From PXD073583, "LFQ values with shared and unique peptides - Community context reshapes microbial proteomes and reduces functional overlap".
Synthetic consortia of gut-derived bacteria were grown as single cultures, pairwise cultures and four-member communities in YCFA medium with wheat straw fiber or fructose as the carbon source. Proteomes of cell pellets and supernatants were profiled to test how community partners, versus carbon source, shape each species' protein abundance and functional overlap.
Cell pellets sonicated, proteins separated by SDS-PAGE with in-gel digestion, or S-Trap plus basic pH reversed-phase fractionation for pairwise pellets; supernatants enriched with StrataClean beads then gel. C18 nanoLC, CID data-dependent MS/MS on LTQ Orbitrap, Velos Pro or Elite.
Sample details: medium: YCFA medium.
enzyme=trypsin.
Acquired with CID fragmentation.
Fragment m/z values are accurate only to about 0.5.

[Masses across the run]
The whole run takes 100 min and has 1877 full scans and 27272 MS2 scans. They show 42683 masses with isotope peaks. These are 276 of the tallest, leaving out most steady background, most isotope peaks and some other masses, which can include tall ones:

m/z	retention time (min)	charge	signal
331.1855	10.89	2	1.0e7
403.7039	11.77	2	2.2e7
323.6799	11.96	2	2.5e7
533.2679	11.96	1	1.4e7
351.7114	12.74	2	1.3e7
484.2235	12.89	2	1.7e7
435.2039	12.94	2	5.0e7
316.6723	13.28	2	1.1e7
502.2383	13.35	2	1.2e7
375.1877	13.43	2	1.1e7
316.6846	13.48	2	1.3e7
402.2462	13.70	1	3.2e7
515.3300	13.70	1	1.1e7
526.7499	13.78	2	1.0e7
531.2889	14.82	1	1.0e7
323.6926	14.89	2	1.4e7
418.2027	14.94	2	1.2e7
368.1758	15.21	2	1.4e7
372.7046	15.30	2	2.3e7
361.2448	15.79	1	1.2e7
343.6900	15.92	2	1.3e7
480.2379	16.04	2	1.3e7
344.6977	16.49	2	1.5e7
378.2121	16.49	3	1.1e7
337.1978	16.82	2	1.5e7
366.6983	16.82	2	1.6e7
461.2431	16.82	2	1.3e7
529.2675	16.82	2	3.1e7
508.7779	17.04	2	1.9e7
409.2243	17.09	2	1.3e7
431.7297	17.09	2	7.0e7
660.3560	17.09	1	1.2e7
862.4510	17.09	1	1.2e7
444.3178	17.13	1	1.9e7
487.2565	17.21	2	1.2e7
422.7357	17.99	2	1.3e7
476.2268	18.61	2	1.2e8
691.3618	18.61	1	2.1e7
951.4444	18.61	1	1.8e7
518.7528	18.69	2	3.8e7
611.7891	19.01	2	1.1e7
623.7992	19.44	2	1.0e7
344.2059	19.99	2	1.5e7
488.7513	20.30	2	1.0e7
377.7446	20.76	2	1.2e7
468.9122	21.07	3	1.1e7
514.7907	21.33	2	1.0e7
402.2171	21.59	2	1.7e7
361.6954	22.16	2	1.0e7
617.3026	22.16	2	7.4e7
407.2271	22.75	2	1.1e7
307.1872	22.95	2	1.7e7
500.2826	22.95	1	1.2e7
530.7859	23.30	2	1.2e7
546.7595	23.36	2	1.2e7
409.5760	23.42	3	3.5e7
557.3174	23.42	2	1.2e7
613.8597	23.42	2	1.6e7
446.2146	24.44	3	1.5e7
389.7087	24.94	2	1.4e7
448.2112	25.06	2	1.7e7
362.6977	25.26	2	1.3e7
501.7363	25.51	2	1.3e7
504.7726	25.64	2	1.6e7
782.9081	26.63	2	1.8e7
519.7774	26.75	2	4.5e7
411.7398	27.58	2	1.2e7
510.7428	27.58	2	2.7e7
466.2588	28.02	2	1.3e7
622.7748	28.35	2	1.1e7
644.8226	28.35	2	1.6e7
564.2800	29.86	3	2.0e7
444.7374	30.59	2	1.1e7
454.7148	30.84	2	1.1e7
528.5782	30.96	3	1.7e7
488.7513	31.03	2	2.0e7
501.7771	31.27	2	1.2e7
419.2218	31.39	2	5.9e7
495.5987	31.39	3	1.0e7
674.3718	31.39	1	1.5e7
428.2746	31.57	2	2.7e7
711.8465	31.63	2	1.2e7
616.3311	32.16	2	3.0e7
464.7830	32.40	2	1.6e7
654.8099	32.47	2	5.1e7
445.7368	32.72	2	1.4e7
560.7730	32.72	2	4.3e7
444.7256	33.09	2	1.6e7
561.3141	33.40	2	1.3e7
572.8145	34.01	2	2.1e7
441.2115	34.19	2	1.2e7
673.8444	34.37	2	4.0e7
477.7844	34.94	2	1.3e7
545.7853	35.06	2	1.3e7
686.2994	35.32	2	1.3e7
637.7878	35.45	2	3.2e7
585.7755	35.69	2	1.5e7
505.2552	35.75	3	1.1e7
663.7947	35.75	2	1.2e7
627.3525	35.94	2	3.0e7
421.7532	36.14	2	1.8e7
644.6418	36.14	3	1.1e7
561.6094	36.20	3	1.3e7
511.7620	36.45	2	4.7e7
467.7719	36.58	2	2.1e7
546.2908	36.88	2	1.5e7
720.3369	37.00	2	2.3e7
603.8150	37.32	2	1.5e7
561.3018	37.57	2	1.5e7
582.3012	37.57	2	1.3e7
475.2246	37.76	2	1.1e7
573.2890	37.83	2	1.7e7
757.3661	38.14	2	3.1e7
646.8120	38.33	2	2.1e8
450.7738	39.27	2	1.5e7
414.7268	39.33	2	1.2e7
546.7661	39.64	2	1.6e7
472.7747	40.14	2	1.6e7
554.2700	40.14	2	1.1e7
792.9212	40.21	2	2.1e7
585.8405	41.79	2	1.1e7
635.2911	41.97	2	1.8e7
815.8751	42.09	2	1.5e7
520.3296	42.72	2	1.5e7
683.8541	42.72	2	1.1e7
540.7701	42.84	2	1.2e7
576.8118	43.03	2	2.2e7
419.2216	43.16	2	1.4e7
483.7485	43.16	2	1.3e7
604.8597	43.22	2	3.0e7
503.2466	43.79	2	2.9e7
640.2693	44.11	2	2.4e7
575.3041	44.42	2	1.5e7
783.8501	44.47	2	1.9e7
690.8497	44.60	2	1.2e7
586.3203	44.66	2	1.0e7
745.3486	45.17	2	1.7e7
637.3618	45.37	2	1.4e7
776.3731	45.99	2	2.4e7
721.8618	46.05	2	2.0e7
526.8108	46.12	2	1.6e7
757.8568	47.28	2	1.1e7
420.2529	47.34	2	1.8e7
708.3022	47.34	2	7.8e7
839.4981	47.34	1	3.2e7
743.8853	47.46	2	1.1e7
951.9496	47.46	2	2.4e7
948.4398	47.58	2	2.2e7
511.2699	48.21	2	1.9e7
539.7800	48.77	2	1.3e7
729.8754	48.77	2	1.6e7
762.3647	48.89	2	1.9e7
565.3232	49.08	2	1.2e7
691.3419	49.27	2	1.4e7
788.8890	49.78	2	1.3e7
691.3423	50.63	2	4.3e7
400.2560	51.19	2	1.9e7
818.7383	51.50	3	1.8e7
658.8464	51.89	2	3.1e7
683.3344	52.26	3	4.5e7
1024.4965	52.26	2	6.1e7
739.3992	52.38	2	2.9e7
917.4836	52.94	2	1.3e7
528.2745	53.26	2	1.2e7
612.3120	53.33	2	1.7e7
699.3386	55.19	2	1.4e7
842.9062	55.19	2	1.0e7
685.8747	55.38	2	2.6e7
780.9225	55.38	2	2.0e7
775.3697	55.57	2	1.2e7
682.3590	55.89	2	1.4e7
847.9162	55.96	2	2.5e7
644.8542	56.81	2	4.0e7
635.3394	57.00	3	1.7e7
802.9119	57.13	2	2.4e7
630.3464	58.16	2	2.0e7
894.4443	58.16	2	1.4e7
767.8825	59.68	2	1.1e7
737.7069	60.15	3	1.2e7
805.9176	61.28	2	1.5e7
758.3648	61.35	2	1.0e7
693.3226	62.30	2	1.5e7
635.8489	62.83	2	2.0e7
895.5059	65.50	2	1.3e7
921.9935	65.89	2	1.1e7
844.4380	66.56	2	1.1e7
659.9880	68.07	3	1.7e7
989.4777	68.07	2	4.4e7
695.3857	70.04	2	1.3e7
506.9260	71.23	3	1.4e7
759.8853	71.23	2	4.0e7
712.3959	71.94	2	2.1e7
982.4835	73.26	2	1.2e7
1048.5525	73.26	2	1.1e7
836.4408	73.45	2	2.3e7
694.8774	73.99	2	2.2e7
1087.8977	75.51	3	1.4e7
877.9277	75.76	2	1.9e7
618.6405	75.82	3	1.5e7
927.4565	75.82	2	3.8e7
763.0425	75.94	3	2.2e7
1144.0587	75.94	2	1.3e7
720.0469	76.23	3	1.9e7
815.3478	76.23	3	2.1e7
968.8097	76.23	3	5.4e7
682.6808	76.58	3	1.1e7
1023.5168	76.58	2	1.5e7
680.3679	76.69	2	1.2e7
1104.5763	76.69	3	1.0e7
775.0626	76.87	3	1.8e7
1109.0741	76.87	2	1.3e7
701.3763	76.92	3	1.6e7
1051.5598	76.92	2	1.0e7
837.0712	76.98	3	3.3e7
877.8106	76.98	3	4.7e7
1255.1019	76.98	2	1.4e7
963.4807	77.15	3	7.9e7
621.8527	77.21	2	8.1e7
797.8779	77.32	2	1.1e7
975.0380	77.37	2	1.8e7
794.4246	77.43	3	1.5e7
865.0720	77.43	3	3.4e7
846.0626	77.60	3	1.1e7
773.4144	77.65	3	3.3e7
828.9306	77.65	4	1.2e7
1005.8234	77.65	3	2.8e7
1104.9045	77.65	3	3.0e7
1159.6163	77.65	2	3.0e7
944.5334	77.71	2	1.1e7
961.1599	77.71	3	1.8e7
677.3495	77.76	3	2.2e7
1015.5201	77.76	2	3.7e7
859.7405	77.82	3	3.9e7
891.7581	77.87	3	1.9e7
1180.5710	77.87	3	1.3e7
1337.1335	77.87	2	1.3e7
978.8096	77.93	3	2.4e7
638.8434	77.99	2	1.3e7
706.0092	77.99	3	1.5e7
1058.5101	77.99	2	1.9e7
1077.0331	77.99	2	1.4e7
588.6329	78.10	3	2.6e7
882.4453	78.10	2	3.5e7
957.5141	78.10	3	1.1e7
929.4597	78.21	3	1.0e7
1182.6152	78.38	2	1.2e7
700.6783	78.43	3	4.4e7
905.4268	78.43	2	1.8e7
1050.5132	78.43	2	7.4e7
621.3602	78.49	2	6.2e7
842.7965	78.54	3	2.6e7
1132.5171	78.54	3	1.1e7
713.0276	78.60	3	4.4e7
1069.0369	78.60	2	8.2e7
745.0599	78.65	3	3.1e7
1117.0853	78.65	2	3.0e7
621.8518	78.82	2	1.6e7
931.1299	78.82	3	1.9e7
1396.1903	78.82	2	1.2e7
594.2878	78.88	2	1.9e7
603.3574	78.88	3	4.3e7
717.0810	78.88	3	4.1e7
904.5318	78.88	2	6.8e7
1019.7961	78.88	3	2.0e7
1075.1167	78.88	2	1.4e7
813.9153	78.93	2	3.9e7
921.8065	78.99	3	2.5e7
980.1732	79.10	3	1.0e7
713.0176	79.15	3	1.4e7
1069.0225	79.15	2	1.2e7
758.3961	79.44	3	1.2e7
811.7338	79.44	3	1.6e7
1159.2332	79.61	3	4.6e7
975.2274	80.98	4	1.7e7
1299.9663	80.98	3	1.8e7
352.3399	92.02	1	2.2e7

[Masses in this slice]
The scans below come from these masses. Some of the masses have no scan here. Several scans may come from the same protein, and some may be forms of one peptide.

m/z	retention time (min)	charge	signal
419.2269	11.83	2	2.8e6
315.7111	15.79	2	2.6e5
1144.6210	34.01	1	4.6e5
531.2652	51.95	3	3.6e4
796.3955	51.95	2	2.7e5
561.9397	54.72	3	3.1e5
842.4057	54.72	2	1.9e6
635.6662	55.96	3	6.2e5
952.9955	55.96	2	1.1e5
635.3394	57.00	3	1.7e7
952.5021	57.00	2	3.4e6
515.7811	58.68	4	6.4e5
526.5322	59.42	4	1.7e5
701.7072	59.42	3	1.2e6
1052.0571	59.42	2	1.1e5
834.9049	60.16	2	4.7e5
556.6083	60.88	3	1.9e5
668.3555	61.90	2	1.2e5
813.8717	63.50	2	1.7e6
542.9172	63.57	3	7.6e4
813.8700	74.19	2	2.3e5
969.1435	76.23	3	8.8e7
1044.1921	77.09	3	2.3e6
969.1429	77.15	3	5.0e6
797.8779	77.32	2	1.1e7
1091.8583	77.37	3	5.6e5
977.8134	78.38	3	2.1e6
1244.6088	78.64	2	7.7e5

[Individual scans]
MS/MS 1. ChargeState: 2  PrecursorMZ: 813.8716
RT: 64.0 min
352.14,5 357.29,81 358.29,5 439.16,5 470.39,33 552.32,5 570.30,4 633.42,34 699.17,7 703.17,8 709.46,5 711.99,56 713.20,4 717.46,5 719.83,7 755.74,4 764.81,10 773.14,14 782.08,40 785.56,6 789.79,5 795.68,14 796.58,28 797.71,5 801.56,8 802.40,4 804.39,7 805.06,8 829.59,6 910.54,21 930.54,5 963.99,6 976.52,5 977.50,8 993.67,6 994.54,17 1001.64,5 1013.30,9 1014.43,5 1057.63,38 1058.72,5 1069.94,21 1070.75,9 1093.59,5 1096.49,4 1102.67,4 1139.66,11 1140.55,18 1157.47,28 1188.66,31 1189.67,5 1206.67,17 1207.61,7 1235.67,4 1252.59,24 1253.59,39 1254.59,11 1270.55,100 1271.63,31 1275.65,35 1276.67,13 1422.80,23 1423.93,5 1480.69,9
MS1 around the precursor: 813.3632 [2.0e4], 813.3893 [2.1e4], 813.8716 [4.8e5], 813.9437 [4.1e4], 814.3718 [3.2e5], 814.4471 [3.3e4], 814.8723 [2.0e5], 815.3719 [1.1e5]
Best match: GM(ox)FSMM(ox)NYYLPLK
Probability: 99%
Ion assignments:
357.29: y3
470.39: y4
633.42: y5
796.58: y6
910.54: y7
1057.63: y8
1188.66: y9
1275.65: y10
1422.80: y11
711.99: y11^2+
785.56: y12^2+
352.14: b3
439.16: b4
570.30: b5
994.54: b8
1157.47: b9
1270.55: b10
1480.69: b12
552.32: b5-18
976.52: b8-18
1252.59: b10-18
805.06: parent-18^2+
358.29: y3 M+1
797.71: y6 M+1
1058.72: y8 M+1
1189.67: y9 M+1
1271.63: b10 M+1
1276.67: y10 M+1
1423.93: y11 M+1

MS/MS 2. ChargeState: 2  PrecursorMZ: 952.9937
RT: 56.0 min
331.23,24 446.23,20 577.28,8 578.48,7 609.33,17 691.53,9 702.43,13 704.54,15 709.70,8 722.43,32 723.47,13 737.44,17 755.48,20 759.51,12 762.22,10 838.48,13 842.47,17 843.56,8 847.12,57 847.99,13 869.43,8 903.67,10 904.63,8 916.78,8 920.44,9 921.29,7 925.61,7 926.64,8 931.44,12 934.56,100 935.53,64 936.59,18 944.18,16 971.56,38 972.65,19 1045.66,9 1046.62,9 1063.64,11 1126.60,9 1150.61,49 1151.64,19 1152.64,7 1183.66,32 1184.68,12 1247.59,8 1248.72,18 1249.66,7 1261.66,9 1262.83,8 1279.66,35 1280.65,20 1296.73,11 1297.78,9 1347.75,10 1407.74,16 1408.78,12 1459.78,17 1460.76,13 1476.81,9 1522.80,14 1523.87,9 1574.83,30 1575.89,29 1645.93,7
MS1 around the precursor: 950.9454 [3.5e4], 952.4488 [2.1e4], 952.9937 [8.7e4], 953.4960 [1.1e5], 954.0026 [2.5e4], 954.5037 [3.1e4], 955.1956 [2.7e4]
Best match: VIGLDKESEPDIYN(deam)AIK
Probability: 99%
Ion assignments:
331.23: y3
446.23: y4
609.33: y5
722.43: y6
934.56: y8
1063.64: y9
1150.61: y10
1279.66: y11
1407.74: y12
1522.80: y13
847.12: y15^2+
903.67: y16^2+
755.48: b7
842.47: b8
971.56: b9
1183.66: b11
1296.73: b12
1459.78: b13
1574.83: b14
1645.93: b15
1261.66: y11-18
737.44: b7-18
704.54: y12^2+ or y6-18
944.18: parent-18^2+
723.47: y6 M+1
843.56: b8 M+1
935.53: y8 M+1
972.65: b9 M+1
1151.64: y10 M+1
1184.68: b11 M+1
1262.83: y11-18 M+1
1280.65: y11 M+1
1297.78: b12 M+1
1408.78: y12 M+1
1460.76: b13 M+1
1523.87: y13 M+1
1575.89: b14 M+1

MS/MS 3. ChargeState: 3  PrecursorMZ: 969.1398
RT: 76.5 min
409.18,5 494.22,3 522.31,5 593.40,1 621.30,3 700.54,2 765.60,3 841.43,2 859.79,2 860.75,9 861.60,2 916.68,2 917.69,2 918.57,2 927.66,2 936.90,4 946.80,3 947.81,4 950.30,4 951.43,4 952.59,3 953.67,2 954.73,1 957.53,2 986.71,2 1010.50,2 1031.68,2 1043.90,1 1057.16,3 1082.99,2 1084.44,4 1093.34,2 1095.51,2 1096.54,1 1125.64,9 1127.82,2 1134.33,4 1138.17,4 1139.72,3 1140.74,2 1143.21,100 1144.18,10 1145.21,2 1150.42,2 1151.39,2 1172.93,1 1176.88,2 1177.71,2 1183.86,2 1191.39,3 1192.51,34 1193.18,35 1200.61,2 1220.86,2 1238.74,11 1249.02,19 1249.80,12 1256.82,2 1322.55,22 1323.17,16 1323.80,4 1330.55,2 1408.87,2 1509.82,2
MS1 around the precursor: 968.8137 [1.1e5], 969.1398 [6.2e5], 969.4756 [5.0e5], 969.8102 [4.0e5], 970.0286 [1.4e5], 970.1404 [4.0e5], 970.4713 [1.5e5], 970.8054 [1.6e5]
Best match: NM(ox)FIVPTDEELAN(deam)FKPDFVVYNASK
Probability: 65%
Next best: NM(ox)FIVPTDEELANFKPDFVVYN(deam)ASK (confidence 5%)
The peaks do not settle the modification site.
Ion assignments for the leading candidate:
927.66: y8
1139.72: y10
765.60: y13^2+
986.71: y17^2+
1143.21: y20^2+
1249.02: y22^2+
1322.55: y23^2+
409.18: b3
522.31: b4
621.30: b5
494.22: a4
1192.51: b10 or y21^2+
1140.74: y10 M+1

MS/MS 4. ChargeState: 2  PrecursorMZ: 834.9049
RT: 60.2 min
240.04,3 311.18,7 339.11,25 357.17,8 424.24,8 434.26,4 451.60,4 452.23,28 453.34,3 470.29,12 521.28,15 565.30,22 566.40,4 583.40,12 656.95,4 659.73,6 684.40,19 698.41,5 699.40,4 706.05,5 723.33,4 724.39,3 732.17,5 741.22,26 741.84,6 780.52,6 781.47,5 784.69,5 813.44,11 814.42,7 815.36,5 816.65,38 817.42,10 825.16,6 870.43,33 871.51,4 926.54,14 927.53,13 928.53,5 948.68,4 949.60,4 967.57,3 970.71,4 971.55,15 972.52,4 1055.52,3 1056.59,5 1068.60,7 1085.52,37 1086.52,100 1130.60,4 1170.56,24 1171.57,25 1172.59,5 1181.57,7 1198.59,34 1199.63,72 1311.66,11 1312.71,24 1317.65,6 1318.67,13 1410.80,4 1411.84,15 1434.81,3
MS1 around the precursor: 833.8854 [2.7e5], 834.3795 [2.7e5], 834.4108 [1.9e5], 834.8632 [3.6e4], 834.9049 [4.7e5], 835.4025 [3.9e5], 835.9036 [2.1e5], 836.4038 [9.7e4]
Best match: EQVIIN(deam)TWYGGEMK
Probability: 85%
Next best: EQVIINTWYGGEMK isolated at M+1 (confidence 5%)
Deamidation and a 13C precursor both add about 1 Da.
Ion assignments for the leading candidate:
521.28: y5
684.40: y6
870.43: y7
971.55: y8
1086.52: y9
1199.63: y10
1312.71: y11
656.95: y11^2+
1411.84: y12
357.17: b3
470.29: b4
583.40: b5
698.41: b6
1068.60: y9-18
1181.57: y10-18
240.04: b2-18
339.11: b3-18
452.23: b4-18
565.30: b5-18
967.57: b8-18
1130.60: b9-18
871.51: y7 M+1
972.52: y8 M+1

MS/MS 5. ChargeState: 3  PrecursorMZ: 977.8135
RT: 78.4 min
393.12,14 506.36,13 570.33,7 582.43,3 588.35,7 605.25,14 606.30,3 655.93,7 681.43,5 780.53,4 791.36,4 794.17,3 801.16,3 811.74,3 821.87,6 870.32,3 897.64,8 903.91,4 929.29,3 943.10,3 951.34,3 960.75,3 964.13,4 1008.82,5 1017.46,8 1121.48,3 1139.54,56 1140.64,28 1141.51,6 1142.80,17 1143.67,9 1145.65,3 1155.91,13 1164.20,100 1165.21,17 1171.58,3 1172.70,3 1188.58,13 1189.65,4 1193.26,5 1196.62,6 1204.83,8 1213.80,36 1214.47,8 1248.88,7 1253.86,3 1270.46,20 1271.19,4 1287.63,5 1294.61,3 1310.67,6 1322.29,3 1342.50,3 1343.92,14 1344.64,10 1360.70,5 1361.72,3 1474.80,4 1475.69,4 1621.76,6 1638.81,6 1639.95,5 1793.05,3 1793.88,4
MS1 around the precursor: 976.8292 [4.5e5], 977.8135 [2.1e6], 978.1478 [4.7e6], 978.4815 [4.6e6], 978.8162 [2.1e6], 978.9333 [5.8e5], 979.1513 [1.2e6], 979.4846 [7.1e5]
Best match: NMFIVPTDEELANFK(carb)PDFVVYNASK
Probability: 90%
Ion assignments:
780.53: y7
1139.54: y10
570.33: y10^2+
1310.67: y11
655.93: y11^2+
821.87: y14^2+
943.10: y16^2+
1164.20: y20^2+
1213.80: y21^2+
1270.46: y22^2+
1343.92: y23^2+
393.12: b3
506.36: b4
605.25: b5
1360.70: b12
1474.80: b13
1621.76: b14
1121.48: y10-18
1204.83: y21-18^2+
588.35: b5-17
606.30: b5 M+1
1140.64: y10 M+1
1361.72: b12 M+1
1475.69: b13 M+1

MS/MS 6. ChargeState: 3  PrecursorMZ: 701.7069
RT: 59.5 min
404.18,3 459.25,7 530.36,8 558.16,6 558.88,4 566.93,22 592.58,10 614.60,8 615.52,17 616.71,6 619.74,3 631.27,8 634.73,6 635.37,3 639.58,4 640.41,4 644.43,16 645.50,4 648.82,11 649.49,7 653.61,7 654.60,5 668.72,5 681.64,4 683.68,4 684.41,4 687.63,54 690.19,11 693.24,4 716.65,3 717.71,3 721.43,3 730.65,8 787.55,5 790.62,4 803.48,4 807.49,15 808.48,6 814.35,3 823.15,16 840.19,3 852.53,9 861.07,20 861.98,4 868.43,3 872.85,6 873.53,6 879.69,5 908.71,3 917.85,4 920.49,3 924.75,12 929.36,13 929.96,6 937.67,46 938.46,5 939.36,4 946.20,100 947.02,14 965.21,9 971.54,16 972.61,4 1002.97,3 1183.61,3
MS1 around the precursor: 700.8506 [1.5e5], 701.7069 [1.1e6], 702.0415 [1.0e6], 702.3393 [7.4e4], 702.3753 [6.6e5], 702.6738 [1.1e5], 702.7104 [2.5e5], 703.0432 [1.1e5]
Against scan 2, this peptide measures about 198.13 Da heavier. Shared peaks include that scan's b9 and b11. Shifted by that mass, divided by the ion's charge: that scan's y4 to 644.43 (y5 here), y5 to 807.49 (y6 here), y6 to 920.49 (y7 here), y15^2+ to 946.20 (y16^2+ here).
Best match: VIGLDKESEPDIYNAIK(carb)R
Probability: 90%
Ion assignments:
459.25: y3
530.36: y4
644.43: y5
807.49: y6
920.49: y7
566.93: y9^2+
803.48: y13^2+
861.07: y14^2+
946.20: y16^2+
971.54: b9
1183.61: b11
592.58: b11^2+
648.82: b12^2+
787.55: b14^2+
823.15: b15^2+
965.21: b17^2+
631.27: y10^2+ or y16^3+
645.50: y5 M+1
808.48: y6 M+1
972.61: b9 M+1

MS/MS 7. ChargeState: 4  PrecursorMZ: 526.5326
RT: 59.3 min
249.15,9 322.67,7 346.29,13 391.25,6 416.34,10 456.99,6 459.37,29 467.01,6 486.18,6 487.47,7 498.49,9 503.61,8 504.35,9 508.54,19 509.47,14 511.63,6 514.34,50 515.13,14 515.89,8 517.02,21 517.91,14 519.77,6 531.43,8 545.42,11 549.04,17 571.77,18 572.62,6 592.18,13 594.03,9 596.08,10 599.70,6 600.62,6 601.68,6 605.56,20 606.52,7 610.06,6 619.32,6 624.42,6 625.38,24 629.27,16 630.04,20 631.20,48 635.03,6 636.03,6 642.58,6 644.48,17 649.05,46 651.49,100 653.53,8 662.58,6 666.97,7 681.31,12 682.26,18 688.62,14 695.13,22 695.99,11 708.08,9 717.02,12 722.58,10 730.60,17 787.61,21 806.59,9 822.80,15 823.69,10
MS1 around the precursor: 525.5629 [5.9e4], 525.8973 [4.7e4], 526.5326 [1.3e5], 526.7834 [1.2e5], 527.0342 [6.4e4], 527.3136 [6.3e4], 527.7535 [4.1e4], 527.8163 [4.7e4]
Same neutral mass as scan 6, in a different charge state and at about the same time. The peaks in common include scan 6's b12^2+, b14^2+, y3 and y5.
Best match: VIGLDKESEPDIYNAIK(carb)R
Probability: 90%
Ion assignments:
346.29: y2
459.37: y3
644.48: y5
498.49: b5
649.05: b12^2+
787.61: b14^2+
631.20: y16^3+ or y10^2+
730.60: b13^2+ or y12-18^2+

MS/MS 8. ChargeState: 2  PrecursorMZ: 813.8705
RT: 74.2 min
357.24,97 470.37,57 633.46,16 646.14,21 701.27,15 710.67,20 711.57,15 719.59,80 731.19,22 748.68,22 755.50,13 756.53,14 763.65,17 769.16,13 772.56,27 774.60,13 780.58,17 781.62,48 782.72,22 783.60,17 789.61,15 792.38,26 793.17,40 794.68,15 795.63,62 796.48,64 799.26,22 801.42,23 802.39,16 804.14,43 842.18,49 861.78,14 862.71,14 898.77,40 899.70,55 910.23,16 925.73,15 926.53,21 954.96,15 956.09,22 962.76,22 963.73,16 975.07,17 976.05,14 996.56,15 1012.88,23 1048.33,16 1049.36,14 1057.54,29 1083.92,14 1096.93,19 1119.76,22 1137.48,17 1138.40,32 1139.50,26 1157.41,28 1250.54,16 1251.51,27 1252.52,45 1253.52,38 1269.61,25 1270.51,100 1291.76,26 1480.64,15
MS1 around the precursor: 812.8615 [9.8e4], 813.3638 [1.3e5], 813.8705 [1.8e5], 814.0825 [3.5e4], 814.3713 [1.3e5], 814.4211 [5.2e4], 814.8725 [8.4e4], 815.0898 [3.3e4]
Same precursor as scan 1, but 10 min later. A modification may sit on another residue here, which would move the fragments between the two sites. The peaks in common include scan 1's b9, b10, b12, y3, y4, y5, y6 and y8.
Best match: GMFSM(ox)M(ox)NYYLPLK
Probability: 98%
Ion assignments:
357.24: y3
470.37: y4
633.46: y5
796.48: y6
1057.54: y8
1291.76: y10
1157.41: b9
1270.51: b10
1480.64: b12
1252.52: b10-18
1253.52: b10-18 M+1

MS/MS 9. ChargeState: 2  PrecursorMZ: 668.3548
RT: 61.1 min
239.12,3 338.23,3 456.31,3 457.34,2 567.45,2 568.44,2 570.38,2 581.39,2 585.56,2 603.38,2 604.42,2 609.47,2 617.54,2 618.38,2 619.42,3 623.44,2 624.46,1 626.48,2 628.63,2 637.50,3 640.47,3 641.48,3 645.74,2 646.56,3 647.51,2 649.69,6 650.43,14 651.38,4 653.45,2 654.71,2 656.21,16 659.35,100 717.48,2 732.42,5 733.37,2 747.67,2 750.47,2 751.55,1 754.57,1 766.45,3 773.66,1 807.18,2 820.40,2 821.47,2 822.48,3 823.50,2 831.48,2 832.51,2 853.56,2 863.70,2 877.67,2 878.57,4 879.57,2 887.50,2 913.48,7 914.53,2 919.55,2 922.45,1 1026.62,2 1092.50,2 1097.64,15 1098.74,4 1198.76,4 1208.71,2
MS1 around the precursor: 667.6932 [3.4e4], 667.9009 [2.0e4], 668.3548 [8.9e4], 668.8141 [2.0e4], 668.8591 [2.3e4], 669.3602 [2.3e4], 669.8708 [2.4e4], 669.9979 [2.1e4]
Best match: HTAIFFGLSGTGK
Probability: 99%
Ion assignments:
619.42: y7
766.45: y8
913.48: y9
1026.62: y10
1097.64: y11
1198.76: y12
239.12: b2
887.50: b8
659.35: parent-18^2+
914.53: y9 M+1
1098.74: y11 M+1

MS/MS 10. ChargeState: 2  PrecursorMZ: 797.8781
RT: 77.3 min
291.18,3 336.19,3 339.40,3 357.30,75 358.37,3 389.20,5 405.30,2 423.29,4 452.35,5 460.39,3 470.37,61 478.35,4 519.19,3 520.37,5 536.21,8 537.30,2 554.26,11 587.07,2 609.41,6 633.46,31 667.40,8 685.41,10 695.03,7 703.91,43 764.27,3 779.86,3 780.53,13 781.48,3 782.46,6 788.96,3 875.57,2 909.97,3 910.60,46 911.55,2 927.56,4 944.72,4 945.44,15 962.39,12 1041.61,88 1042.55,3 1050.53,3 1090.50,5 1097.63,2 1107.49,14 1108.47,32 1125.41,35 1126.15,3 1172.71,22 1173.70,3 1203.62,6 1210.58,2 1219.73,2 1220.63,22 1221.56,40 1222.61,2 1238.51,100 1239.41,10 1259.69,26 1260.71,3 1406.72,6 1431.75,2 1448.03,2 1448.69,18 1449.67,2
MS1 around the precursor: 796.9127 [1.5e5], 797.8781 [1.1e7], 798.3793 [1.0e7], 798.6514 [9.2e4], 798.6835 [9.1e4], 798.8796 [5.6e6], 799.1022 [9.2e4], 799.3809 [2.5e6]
Relative to scan 8, the neutral mass is about 31.98 Da lighter. The peaks in common include scan 8's y3, y4 and y5. Moved by the same mass: scan 8's b9 to 1125.41, b10 to 1238.51, b12 to 1448.69, y10 to 1259.69.
Best match: GMFSMMNYYLPLK
Probability: 99%
Ion assignments:
357.30: y3
470.37: y4
633.46: y5
910.60: y7
1041.61: y8
1172.71: y9
587.07: y9^2+
1259.69: y10
1406.72: y11
703.91: y11^2+
336.19: b3
423.29: b4
554.26: b5
685.41: b6
962.39: b8
1125.41: b9
1238.51: b10
1448.69: b12
452.35: y4-18
405.30: b4-18
536.21: b5-18
667.40: b6-18
782.46: b7-17
945.44: b8-17
1107.49: b9-18
1108.47: b9-17
1220.63: b10-18
1221.56: b10-17
1431.75: b12-17
1210.58: a10
788.96: parent-18^2+
358.37: y3 M+1
537.30: b5-18 M+1
911.55: y7 M+1
1042.55: y8 M+1
1173.70: y9 M+1
1222.61: b10-17 M+1
1239.41: b10 M+1
1260.71: y10 M+1
1449.67: b12 M+1

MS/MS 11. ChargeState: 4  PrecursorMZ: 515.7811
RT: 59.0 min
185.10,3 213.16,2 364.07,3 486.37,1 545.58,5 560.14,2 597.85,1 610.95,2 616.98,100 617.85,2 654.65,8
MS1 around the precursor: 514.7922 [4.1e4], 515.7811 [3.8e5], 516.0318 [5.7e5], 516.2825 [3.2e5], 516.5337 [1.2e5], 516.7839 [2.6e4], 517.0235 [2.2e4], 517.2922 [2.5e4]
Best match: VIGLDKESEPDIYNAIKR
Probability: 90%
Ion assignments:
545.58: y9^2+
364.07: y9^3+
616.98: y16^3+
654.65: y17^3+
213.16: b2
185.10: a2

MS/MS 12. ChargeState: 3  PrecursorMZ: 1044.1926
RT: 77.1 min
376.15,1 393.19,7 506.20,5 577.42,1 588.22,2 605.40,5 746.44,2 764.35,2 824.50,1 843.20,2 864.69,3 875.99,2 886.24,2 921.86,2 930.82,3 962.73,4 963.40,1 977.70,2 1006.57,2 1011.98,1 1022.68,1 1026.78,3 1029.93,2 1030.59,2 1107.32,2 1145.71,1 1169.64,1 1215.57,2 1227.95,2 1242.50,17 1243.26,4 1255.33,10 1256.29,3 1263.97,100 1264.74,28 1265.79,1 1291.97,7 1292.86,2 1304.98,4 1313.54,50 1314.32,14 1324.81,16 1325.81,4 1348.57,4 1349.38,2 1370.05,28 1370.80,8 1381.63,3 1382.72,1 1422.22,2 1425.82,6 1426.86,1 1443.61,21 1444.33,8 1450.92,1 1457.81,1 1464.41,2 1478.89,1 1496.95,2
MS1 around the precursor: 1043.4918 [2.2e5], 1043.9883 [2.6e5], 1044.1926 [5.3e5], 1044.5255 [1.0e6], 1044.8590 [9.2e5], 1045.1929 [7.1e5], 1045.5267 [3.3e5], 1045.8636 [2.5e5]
Against scan 5, the neutral mass is about 199.14 Da heavier. Recurring here: that scan's b3, b4 and b5. Moved by the same mass, divided by the ion's charge: scan 5's y20^2+ to 1263.97 (y22^2+ here), y21^2+ to 1313.54 (y23^2+ here), y22^2+ to 1370.05 (y24^2+ here), y23^2+ to 1443.61 (y25^2+ here).
Best match: NMFIVPTDEELANFKPDFVVYNASK(carb)AK
Probability: 55%
Ion assignments:
1381.63: y12
1107.32: y19^2+
1263.97: y22^2+
1313.54: y23^2+
1370.05: y24^2+
1443.61: y25^2+
962.73: y25^3+
393.19: b3
506.20: b4
605.40: b5
746.44: y13-18^2+
1030.59: b9-17
1382.72: y12 M+1

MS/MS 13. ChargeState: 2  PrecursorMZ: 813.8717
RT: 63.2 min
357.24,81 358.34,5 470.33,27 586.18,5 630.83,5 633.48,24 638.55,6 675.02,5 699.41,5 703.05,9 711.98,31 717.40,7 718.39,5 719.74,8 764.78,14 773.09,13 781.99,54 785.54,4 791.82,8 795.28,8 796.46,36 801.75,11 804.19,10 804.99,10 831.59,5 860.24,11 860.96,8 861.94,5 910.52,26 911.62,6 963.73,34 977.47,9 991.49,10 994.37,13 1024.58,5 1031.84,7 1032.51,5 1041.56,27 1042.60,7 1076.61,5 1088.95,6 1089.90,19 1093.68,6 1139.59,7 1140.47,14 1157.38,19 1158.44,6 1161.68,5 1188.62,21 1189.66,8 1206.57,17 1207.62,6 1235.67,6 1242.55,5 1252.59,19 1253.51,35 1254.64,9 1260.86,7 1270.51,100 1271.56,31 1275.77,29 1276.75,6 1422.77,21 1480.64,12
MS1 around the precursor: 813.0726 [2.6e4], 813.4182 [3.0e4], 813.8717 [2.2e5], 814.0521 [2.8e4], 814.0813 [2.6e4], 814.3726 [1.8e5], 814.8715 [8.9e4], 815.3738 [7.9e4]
Same precursor as scan 1. A modification may sit on another residue here, which would move the fragments between the two sites. The peaks in common include scan 1's y5, y6, y7, y9, y10, y11, y11^2+ and y12^2+.
Best match: GM(ox)FSM(ox)MNYYLPLK
Probability: 99%
Ion assignments:
357.24: y3
470.33: y4
633.48: y5
796.46: y6
910.52: y7
1041.56: y8
1188.62: y9
1275.77: y10
638.55: y10^2+
1422.77: y11
711.98: y11^2+
785.54: y12^2+
586.18: b5
717.40: b6
994.37: b8
1157.38: b9
1270.51: b10
1480.64: b12
1024.58: y8-17
703.05: y11-18^2+
1140.47: b9-17
1252.59: b10-18
1253.51: b10-17
1242.55: a10
804.99: parent-18^2+
358.34: y3 M+1
911.62: y7 M+1
1042.60: y8 M+1
1158.44: b9 M+1
1189.66: y9 M+1
1254.64: b10-17 M+1
1271.56: b10 M+1
1276.75: y10 M+1

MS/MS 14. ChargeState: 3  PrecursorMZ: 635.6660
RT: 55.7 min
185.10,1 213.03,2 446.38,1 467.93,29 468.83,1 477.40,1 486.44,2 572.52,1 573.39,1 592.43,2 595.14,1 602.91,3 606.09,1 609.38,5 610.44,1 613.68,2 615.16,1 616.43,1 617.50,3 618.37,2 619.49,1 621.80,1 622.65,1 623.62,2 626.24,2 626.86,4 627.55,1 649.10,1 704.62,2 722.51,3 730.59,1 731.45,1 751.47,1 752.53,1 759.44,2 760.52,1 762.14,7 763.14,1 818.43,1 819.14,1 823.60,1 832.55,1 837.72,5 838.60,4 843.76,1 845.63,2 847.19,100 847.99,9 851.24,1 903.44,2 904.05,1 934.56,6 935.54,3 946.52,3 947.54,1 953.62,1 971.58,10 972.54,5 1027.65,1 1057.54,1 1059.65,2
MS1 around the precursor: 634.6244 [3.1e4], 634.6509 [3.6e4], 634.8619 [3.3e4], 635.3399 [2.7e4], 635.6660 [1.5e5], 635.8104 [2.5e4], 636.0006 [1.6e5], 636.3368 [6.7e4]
Same neutral mass as scan 2, at another charge and at about the same time. The peaks in common include that scan's b9, y6, y8 and y15^2+.
Best match: VIGLDKESEPDIYN(deam)AIK
Probability: 95%
Ion assignments:
722.51: y6
934.56: y8
467.93: y8^2+
762.14: y13^2+
847.19: y15^2+
602.91: y16^3+
213.03: b2
971.58: b9
486.44: b9^2+
935.54: y8 M+1
972.54: b9 M+1

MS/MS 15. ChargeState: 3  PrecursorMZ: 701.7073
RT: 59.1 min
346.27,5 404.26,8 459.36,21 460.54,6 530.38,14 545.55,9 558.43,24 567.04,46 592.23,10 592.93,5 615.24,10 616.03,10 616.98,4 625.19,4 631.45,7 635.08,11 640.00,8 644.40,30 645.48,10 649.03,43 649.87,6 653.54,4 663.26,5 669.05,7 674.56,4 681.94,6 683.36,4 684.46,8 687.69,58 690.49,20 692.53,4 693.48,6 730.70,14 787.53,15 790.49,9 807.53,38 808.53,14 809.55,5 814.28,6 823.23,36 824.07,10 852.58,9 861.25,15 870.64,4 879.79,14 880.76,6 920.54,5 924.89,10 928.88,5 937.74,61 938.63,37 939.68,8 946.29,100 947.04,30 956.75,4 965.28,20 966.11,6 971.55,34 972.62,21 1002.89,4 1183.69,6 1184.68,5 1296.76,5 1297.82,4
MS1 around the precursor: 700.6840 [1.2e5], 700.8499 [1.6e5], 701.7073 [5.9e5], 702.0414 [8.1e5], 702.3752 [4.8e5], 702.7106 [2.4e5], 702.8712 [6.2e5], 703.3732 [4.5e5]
The same precursor as scan 6 and at about the same time. Recurring here: that scan's y3, y4, y5, y6, y7, y9^2+, y14^2+ and y16^2+.
Best match: VIGLDKESEPDIYNAIK(carb)R
Probability: 90%
Ion assignments:
346.27: y2
459.36: y3
530.38: y4
644.40: y5
807.53: y6
404.26: y6^2+
920.54: y7
567.04: y9^2+
631.45: y10^2+
861.25: y14^2+
946.29: y16^2+
971.55: b9
1183.69: b11
592.23: b11^2+
1296.76: b12
649.03: b12^2+
787.53: b14^2+
823.23: b15^2+
879.79: b16^2+
965.28: b17^2+
790.49: y6-17
640.00: b12-18^2+
870.64: b16-18^2+
730.70: b13^2+ or y12-18^2+
460.54: y3 M+1
645.48: y5 M+1
808.53: y6 M+1
972.62: b9 M+1
1184.68: b11 M+1
1297.82: b12 M+1

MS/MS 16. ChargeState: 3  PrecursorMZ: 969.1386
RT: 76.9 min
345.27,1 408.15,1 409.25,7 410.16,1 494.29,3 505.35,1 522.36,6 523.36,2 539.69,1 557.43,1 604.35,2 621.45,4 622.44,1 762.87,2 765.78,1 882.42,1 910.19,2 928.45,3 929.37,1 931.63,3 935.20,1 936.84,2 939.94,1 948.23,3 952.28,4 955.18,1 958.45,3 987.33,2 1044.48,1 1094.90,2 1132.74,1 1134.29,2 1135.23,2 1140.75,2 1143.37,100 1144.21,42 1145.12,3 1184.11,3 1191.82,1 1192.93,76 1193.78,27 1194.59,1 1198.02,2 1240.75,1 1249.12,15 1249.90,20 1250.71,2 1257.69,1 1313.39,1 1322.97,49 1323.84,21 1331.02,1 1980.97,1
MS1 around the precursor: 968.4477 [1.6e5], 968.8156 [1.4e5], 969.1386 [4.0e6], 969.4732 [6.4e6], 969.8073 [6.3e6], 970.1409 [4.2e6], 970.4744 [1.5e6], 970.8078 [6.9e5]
Best match: NM(ox)FIVPTDEELANFKPDFVVYN(deam)ASK
Probability: 75%
Ion assignments:
928.45: y8
1140.75: y10
1143.37: y20^2+
1192.93: y21^2+
1249.12: y22^2+
1322.97: y23^2+
409.25: b3
522.36: b4
621.45: b5
1134.29: y20-18^2+
604.35: b5-17
494.29: a4
410.16: b3 M+1
523.36: b4 M+1
622.44: b5 M+1
929.37: y8 M+1

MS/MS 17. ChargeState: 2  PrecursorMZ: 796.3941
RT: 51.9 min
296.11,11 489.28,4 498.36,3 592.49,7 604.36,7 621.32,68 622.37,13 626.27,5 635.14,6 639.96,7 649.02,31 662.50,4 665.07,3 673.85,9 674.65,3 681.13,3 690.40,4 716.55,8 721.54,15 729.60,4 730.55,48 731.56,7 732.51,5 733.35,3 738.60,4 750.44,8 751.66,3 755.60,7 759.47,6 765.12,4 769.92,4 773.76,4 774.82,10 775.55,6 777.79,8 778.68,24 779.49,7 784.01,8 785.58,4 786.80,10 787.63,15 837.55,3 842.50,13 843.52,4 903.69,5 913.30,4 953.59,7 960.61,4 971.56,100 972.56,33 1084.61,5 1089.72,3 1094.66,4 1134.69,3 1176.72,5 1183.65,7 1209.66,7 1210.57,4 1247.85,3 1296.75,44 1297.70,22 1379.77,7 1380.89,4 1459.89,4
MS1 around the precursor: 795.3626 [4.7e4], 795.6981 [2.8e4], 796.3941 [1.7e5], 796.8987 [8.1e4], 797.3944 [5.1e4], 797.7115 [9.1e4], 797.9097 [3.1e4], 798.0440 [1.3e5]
Against scan 2, this peptide measures about 313.20 Da lighter. Recurring here: that scan's b7, b8, b9, b11, b12 and b13. Moved by the same mass: scan 2's y5 to 296.11 (y2 here), y8 to 621.32 (y5 here), y9 to 750.44 (y6 here), y10 to 837.55 (y7 here), y12 to 1094.66 (y9 here).
Best match: VIGLDKESEPDIYN
Probability: 99%
Ion assignments:
296.11: y2
621.32: y5
750.44: y6
837.55: y7
1094.66: y9
1209.66: y10
1379.77: y12
690.40: y12^2+
498.36: b5
755.60: b7
842.50: b8
971.56: b9
1183.65: b11
1296.75: b12
649.02: b12^2+
1459.89: b13
730.55: b13^2+
604.36: y5-17
953.59: b9-18
721.54: b13-18^2+
787.63: parent-18^2+
622.37: y5 M+1
843.52: b8 M+1
972.56: b9 M+1
1210.57: y10 M+1
1297.70: b12 M+1
1380.89: y12 M+1

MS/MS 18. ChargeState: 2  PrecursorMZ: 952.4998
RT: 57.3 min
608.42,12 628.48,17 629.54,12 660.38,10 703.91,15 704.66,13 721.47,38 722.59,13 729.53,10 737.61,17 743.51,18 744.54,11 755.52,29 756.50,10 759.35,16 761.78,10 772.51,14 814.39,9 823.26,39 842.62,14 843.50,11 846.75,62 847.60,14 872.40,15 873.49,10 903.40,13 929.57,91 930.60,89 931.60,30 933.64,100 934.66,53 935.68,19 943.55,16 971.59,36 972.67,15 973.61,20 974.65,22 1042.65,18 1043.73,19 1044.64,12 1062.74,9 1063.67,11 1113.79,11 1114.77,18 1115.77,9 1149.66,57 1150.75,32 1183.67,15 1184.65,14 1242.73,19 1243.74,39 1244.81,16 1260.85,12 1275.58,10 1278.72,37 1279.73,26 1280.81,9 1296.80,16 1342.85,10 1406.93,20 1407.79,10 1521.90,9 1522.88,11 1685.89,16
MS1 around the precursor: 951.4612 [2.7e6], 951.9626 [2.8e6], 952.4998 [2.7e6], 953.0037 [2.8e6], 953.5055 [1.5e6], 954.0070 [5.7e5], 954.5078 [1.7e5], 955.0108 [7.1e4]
Compared with scan 2, the neutral mass is about 0.99 Da lighter. Shared peaks include scan 2's b7, b8, b9, b11, b12 and y15^2+.
Best match: VIGLDKESEPDIYNAIK
Probability: 99%
Ion assignments:
721.47: y6
933.64: y8
1062.74: y9
1149.66: y10
1278.72: y11
1406.93: y12
703.91: y12^2+
1521.90: y13
846.75: y15^2+
755.52: b7
842.62: b8
971.59: b9
1183.67: b11
1296.80: b12
823.26: b15^2+
608.42: y5 or b6-18
722.59: y6 M+1
756.50: b7 M+1
934.66: y8 M+1
972.67: b9 M+1
1150.75: y10 M+1
1407.79: y12 M+1

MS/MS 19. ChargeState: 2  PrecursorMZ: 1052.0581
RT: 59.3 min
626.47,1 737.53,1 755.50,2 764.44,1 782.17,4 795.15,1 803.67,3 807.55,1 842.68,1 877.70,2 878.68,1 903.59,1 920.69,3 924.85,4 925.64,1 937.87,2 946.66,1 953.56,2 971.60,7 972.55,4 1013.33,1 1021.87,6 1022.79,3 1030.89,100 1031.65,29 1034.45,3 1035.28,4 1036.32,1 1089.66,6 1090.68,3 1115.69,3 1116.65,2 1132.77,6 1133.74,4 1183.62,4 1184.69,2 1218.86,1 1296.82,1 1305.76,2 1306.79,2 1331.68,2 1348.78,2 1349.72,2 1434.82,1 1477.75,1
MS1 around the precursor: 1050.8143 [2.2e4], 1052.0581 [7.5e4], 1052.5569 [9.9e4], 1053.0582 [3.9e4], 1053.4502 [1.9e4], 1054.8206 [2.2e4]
Best match: VIGLDKESEPDIYNAIK(carb)R
Probability: 35%
Ion assignments:
807.55: y6
920.69: y7
1132.77: y9
1348.78: y11
803.67: y13^2+
755.50: b7
971.60: b9
1183.62: b11
1115.69: y9-17
972.55: b9 M+1
1116.65: y9-17 M+1
1133.74: y9 M+1
1184.69: b11 M+1
1349.72: y11 M+1

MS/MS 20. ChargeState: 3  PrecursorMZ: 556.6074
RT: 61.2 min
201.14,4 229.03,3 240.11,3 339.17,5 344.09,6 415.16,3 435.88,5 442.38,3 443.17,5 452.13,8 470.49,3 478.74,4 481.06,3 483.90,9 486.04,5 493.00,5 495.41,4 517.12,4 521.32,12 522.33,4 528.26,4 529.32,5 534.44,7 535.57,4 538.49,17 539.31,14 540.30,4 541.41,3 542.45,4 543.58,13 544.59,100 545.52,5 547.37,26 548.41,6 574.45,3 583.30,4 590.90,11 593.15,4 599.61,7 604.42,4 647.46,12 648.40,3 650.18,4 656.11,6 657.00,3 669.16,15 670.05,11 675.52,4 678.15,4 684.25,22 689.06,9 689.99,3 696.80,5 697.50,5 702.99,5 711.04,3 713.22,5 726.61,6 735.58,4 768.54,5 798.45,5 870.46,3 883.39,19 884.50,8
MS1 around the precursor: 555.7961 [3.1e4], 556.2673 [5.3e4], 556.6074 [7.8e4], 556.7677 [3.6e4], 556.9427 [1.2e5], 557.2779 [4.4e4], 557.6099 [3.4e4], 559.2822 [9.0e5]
Compared with scan 4, this peptide measures about 0.99 Da lighter. Shared peaks include scan 4's b5, y5, y6 and y7.
Best match: EQVIINTWYGGEMK
Probability: 99%
Ion assignments:
521.32: y5
684.25: y6
870.46: y7
543.58: y9^2+
583.30: b5
798.45: b7
590.90: y10-18^2+
647.46: y11-18^2+
240.11: b2-18
339.17: b3-18
483.90: b8-18^2+
522.33: y5 M+1

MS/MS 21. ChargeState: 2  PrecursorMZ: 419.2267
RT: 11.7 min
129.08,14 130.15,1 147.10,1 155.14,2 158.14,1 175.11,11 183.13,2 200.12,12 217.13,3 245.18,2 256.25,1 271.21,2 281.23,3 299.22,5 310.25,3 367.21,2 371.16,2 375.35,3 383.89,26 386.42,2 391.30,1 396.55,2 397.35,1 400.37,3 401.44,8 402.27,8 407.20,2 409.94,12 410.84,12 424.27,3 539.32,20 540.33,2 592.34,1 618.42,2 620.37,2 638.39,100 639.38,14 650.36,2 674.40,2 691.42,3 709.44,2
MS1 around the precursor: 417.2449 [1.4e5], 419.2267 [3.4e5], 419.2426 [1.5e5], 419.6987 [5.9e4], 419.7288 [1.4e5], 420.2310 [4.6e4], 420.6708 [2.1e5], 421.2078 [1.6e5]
Best match: AKVDNYK
Probability: 99%
Ion assignments:
310.25: y2
424.27: y3
539.32: y4
638.39: y5
383.89: y6^2+
200.12: b2
299.22: b3
691.42: b6
129.08: y1-18
407.20: y3-17
281.23: b3-18
674.40: b6-17
540.33: y4 M+1
639.38: y5 M+1

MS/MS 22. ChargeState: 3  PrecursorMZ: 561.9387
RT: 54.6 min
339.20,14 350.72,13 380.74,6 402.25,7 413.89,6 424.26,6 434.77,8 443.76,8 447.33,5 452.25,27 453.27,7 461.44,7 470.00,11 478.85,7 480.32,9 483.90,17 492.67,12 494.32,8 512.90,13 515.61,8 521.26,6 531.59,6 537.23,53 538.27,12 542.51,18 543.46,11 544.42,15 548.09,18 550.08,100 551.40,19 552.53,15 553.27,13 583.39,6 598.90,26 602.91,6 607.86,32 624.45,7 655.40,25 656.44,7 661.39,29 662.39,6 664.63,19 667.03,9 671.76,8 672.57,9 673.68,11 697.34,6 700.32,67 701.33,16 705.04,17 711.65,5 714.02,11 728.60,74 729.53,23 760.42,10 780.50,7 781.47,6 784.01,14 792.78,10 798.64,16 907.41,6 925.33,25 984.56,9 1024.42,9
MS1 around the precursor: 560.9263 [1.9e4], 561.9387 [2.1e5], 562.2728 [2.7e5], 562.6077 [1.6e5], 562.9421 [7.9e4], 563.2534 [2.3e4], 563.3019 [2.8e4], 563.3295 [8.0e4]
Compared with scan 20, the neutral mass is about 15.99 Da heavier. Recurring here: that scan's b5 and b7. Shifted by that mass, divided by the ion's charge: that scan's y5 to 537.23, y6 to 700.32, y9^2+ to 551.40.
Best match: EQVIINTWYGGEM(ox)K
Probability: 99%
Ion assignments:
480.32: y4
537.23: y5
700.32: y6
350.72: y6^2+
443.76: y7^2+
494.32: y8^2+
551.40: y9^2+
607.86: y10^2+
664.63: y11^2+
714.02: y12^2+
583.39: b5
697.34: b6
798.64: b7
984.56: b8
492.67: b8^2+
602.91: b10^2+
339.20: b3-18
452.25: b4-18
780.50: b7-18
483.90: b8-18^2+
760.42: b13-18^2+
538.27: y5 M+1
701.33: y6 M+1

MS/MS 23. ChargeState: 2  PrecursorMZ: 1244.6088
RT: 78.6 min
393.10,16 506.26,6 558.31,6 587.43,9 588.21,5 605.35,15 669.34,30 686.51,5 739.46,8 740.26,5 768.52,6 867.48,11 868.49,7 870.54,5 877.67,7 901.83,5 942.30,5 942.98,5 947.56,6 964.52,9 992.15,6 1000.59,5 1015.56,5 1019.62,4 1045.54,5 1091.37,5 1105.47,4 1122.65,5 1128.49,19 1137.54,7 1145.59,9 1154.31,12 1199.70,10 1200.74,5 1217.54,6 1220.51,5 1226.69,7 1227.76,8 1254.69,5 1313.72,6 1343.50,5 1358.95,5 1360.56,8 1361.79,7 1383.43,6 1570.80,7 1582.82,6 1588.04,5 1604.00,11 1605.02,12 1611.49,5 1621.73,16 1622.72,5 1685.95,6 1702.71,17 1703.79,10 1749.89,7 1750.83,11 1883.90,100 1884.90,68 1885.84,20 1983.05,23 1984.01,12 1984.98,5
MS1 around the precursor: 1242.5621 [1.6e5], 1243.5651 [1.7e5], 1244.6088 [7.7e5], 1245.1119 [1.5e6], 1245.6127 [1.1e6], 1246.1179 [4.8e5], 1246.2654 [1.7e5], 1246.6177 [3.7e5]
Against scan 5, the neutral mass is about 443.22 Da lighter. The peaks in common include that scan's b3, b4, b5, b12 and b14. Moved by the same mass, divided by the ion's charge: scan 5's y11 to 867.48 (y7 here), y21^2+ to 992.15 (y17^2+ here).
Best match: NMFIVPTDEELANFKPDFVVY
Probability: 99%
Ion assignments:
739.46: y6
867.48: y7
1128.49: y9
1199.70: y10
1570.80: y13
1685.95: y14
1883.90: y16
1983.05: y17
992.15: y17^2+
393.10: b3
506.26: b4
605.35: b5
1360.56: b12
1621.73: b14
1749.89: b15
1154.31: b20^2+
587.43: b5-18
1343.50: b12-17
1019.62: a9
868.49: y7 M+1
1200.74: y10 M+1
1622.72: b14 M+1
1884.90: y16 M+1
1984.01: y17 M+1

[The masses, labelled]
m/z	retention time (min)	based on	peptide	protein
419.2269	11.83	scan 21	AKVDNYK	pckA
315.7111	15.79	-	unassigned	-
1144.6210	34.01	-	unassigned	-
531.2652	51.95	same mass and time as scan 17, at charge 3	VIGLDKESEPDIYN	pckA
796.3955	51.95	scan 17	VIGLDKESEPDIYN	pckA
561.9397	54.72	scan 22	EQVIINTWYGGEM(ox)K	pckA
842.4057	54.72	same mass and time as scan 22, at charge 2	EQVIINTWYGGEM(ox)K	pckA
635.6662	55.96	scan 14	VIGLDKESEPDIYN(deam)AIK	pckA
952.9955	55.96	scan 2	VIGLDKESEPDIYN(deam)AIK	pckA
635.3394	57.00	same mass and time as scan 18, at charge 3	VIGLDKESEPDIYNAIK	pckA
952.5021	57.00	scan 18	VIGLDKESEPDIYNAIK	pckA
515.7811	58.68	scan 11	VIGLDKESEPDIYNAIKR	pckA
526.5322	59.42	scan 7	VIGLDKESEPDIYNAIK(carb)R	pckA
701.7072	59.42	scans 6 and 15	VIGLDKESEPDIYNAIK(carb)R	pckA
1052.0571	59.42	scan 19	VIGLDKESEPDIYNAIK(carb)R (only a guess)	pckA, if the peptide is right
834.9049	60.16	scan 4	EQVIIN(deam)TWYGGEMK	pckA
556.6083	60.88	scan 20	EQVIINTWYGGEMK	pckA
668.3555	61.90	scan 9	HTAIFFGLSGTGK	pckA
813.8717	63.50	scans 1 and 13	GM(ox)FSMM(ox)NYYLPLK	pckA
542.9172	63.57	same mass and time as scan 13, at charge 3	GM(ox)FSM(ox)MNYYLPLK	pckA
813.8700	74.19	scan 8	GMFSM(ox)M(ox)NYYLPLK	pckA
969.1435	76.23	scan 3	NM(ox)FIVPTDEELAN(deam)FKPDFVVYNASK (uncertain)	pckA, if the peptide is right
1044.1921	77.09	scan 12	NMFIVPTDEELANFKPDFVVYNASK(carb)AK (uncertain)	pckA, if the peptide is right
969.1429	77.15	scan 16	NM(ox)FIVPTDEELANFKPDFVVYN(deam)ASK (uncertain)	pckA, if the peptide is right
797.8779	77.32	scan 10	GMFSMMNYYLPLK	pckA
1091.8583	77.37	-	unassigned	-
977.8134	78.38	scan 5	NMFIVPTDEELANFK(carb)PDFVVYNASK	pckA
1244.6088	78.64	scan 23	NMFIVPTDEELANFKPDFVVY	pckA

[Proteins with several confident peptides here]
- Scans 1, 2, 4, 5, 6, 7, 8, 9, 10, 11, 13, 14, 15, 17, 18, 20, 21, 22 and 23: 9 peptides of Phosphoenolpyruvate carboxykinase (ATP) (pckA, A0A1M6AEM9, Butyrivibrio fibrisolvens). These scans cover residues 143-174, 192-205, 207-219, 236-248 and 283-300 of its 537 residues. Scans 3, 12, 16 and 19 may belong here too.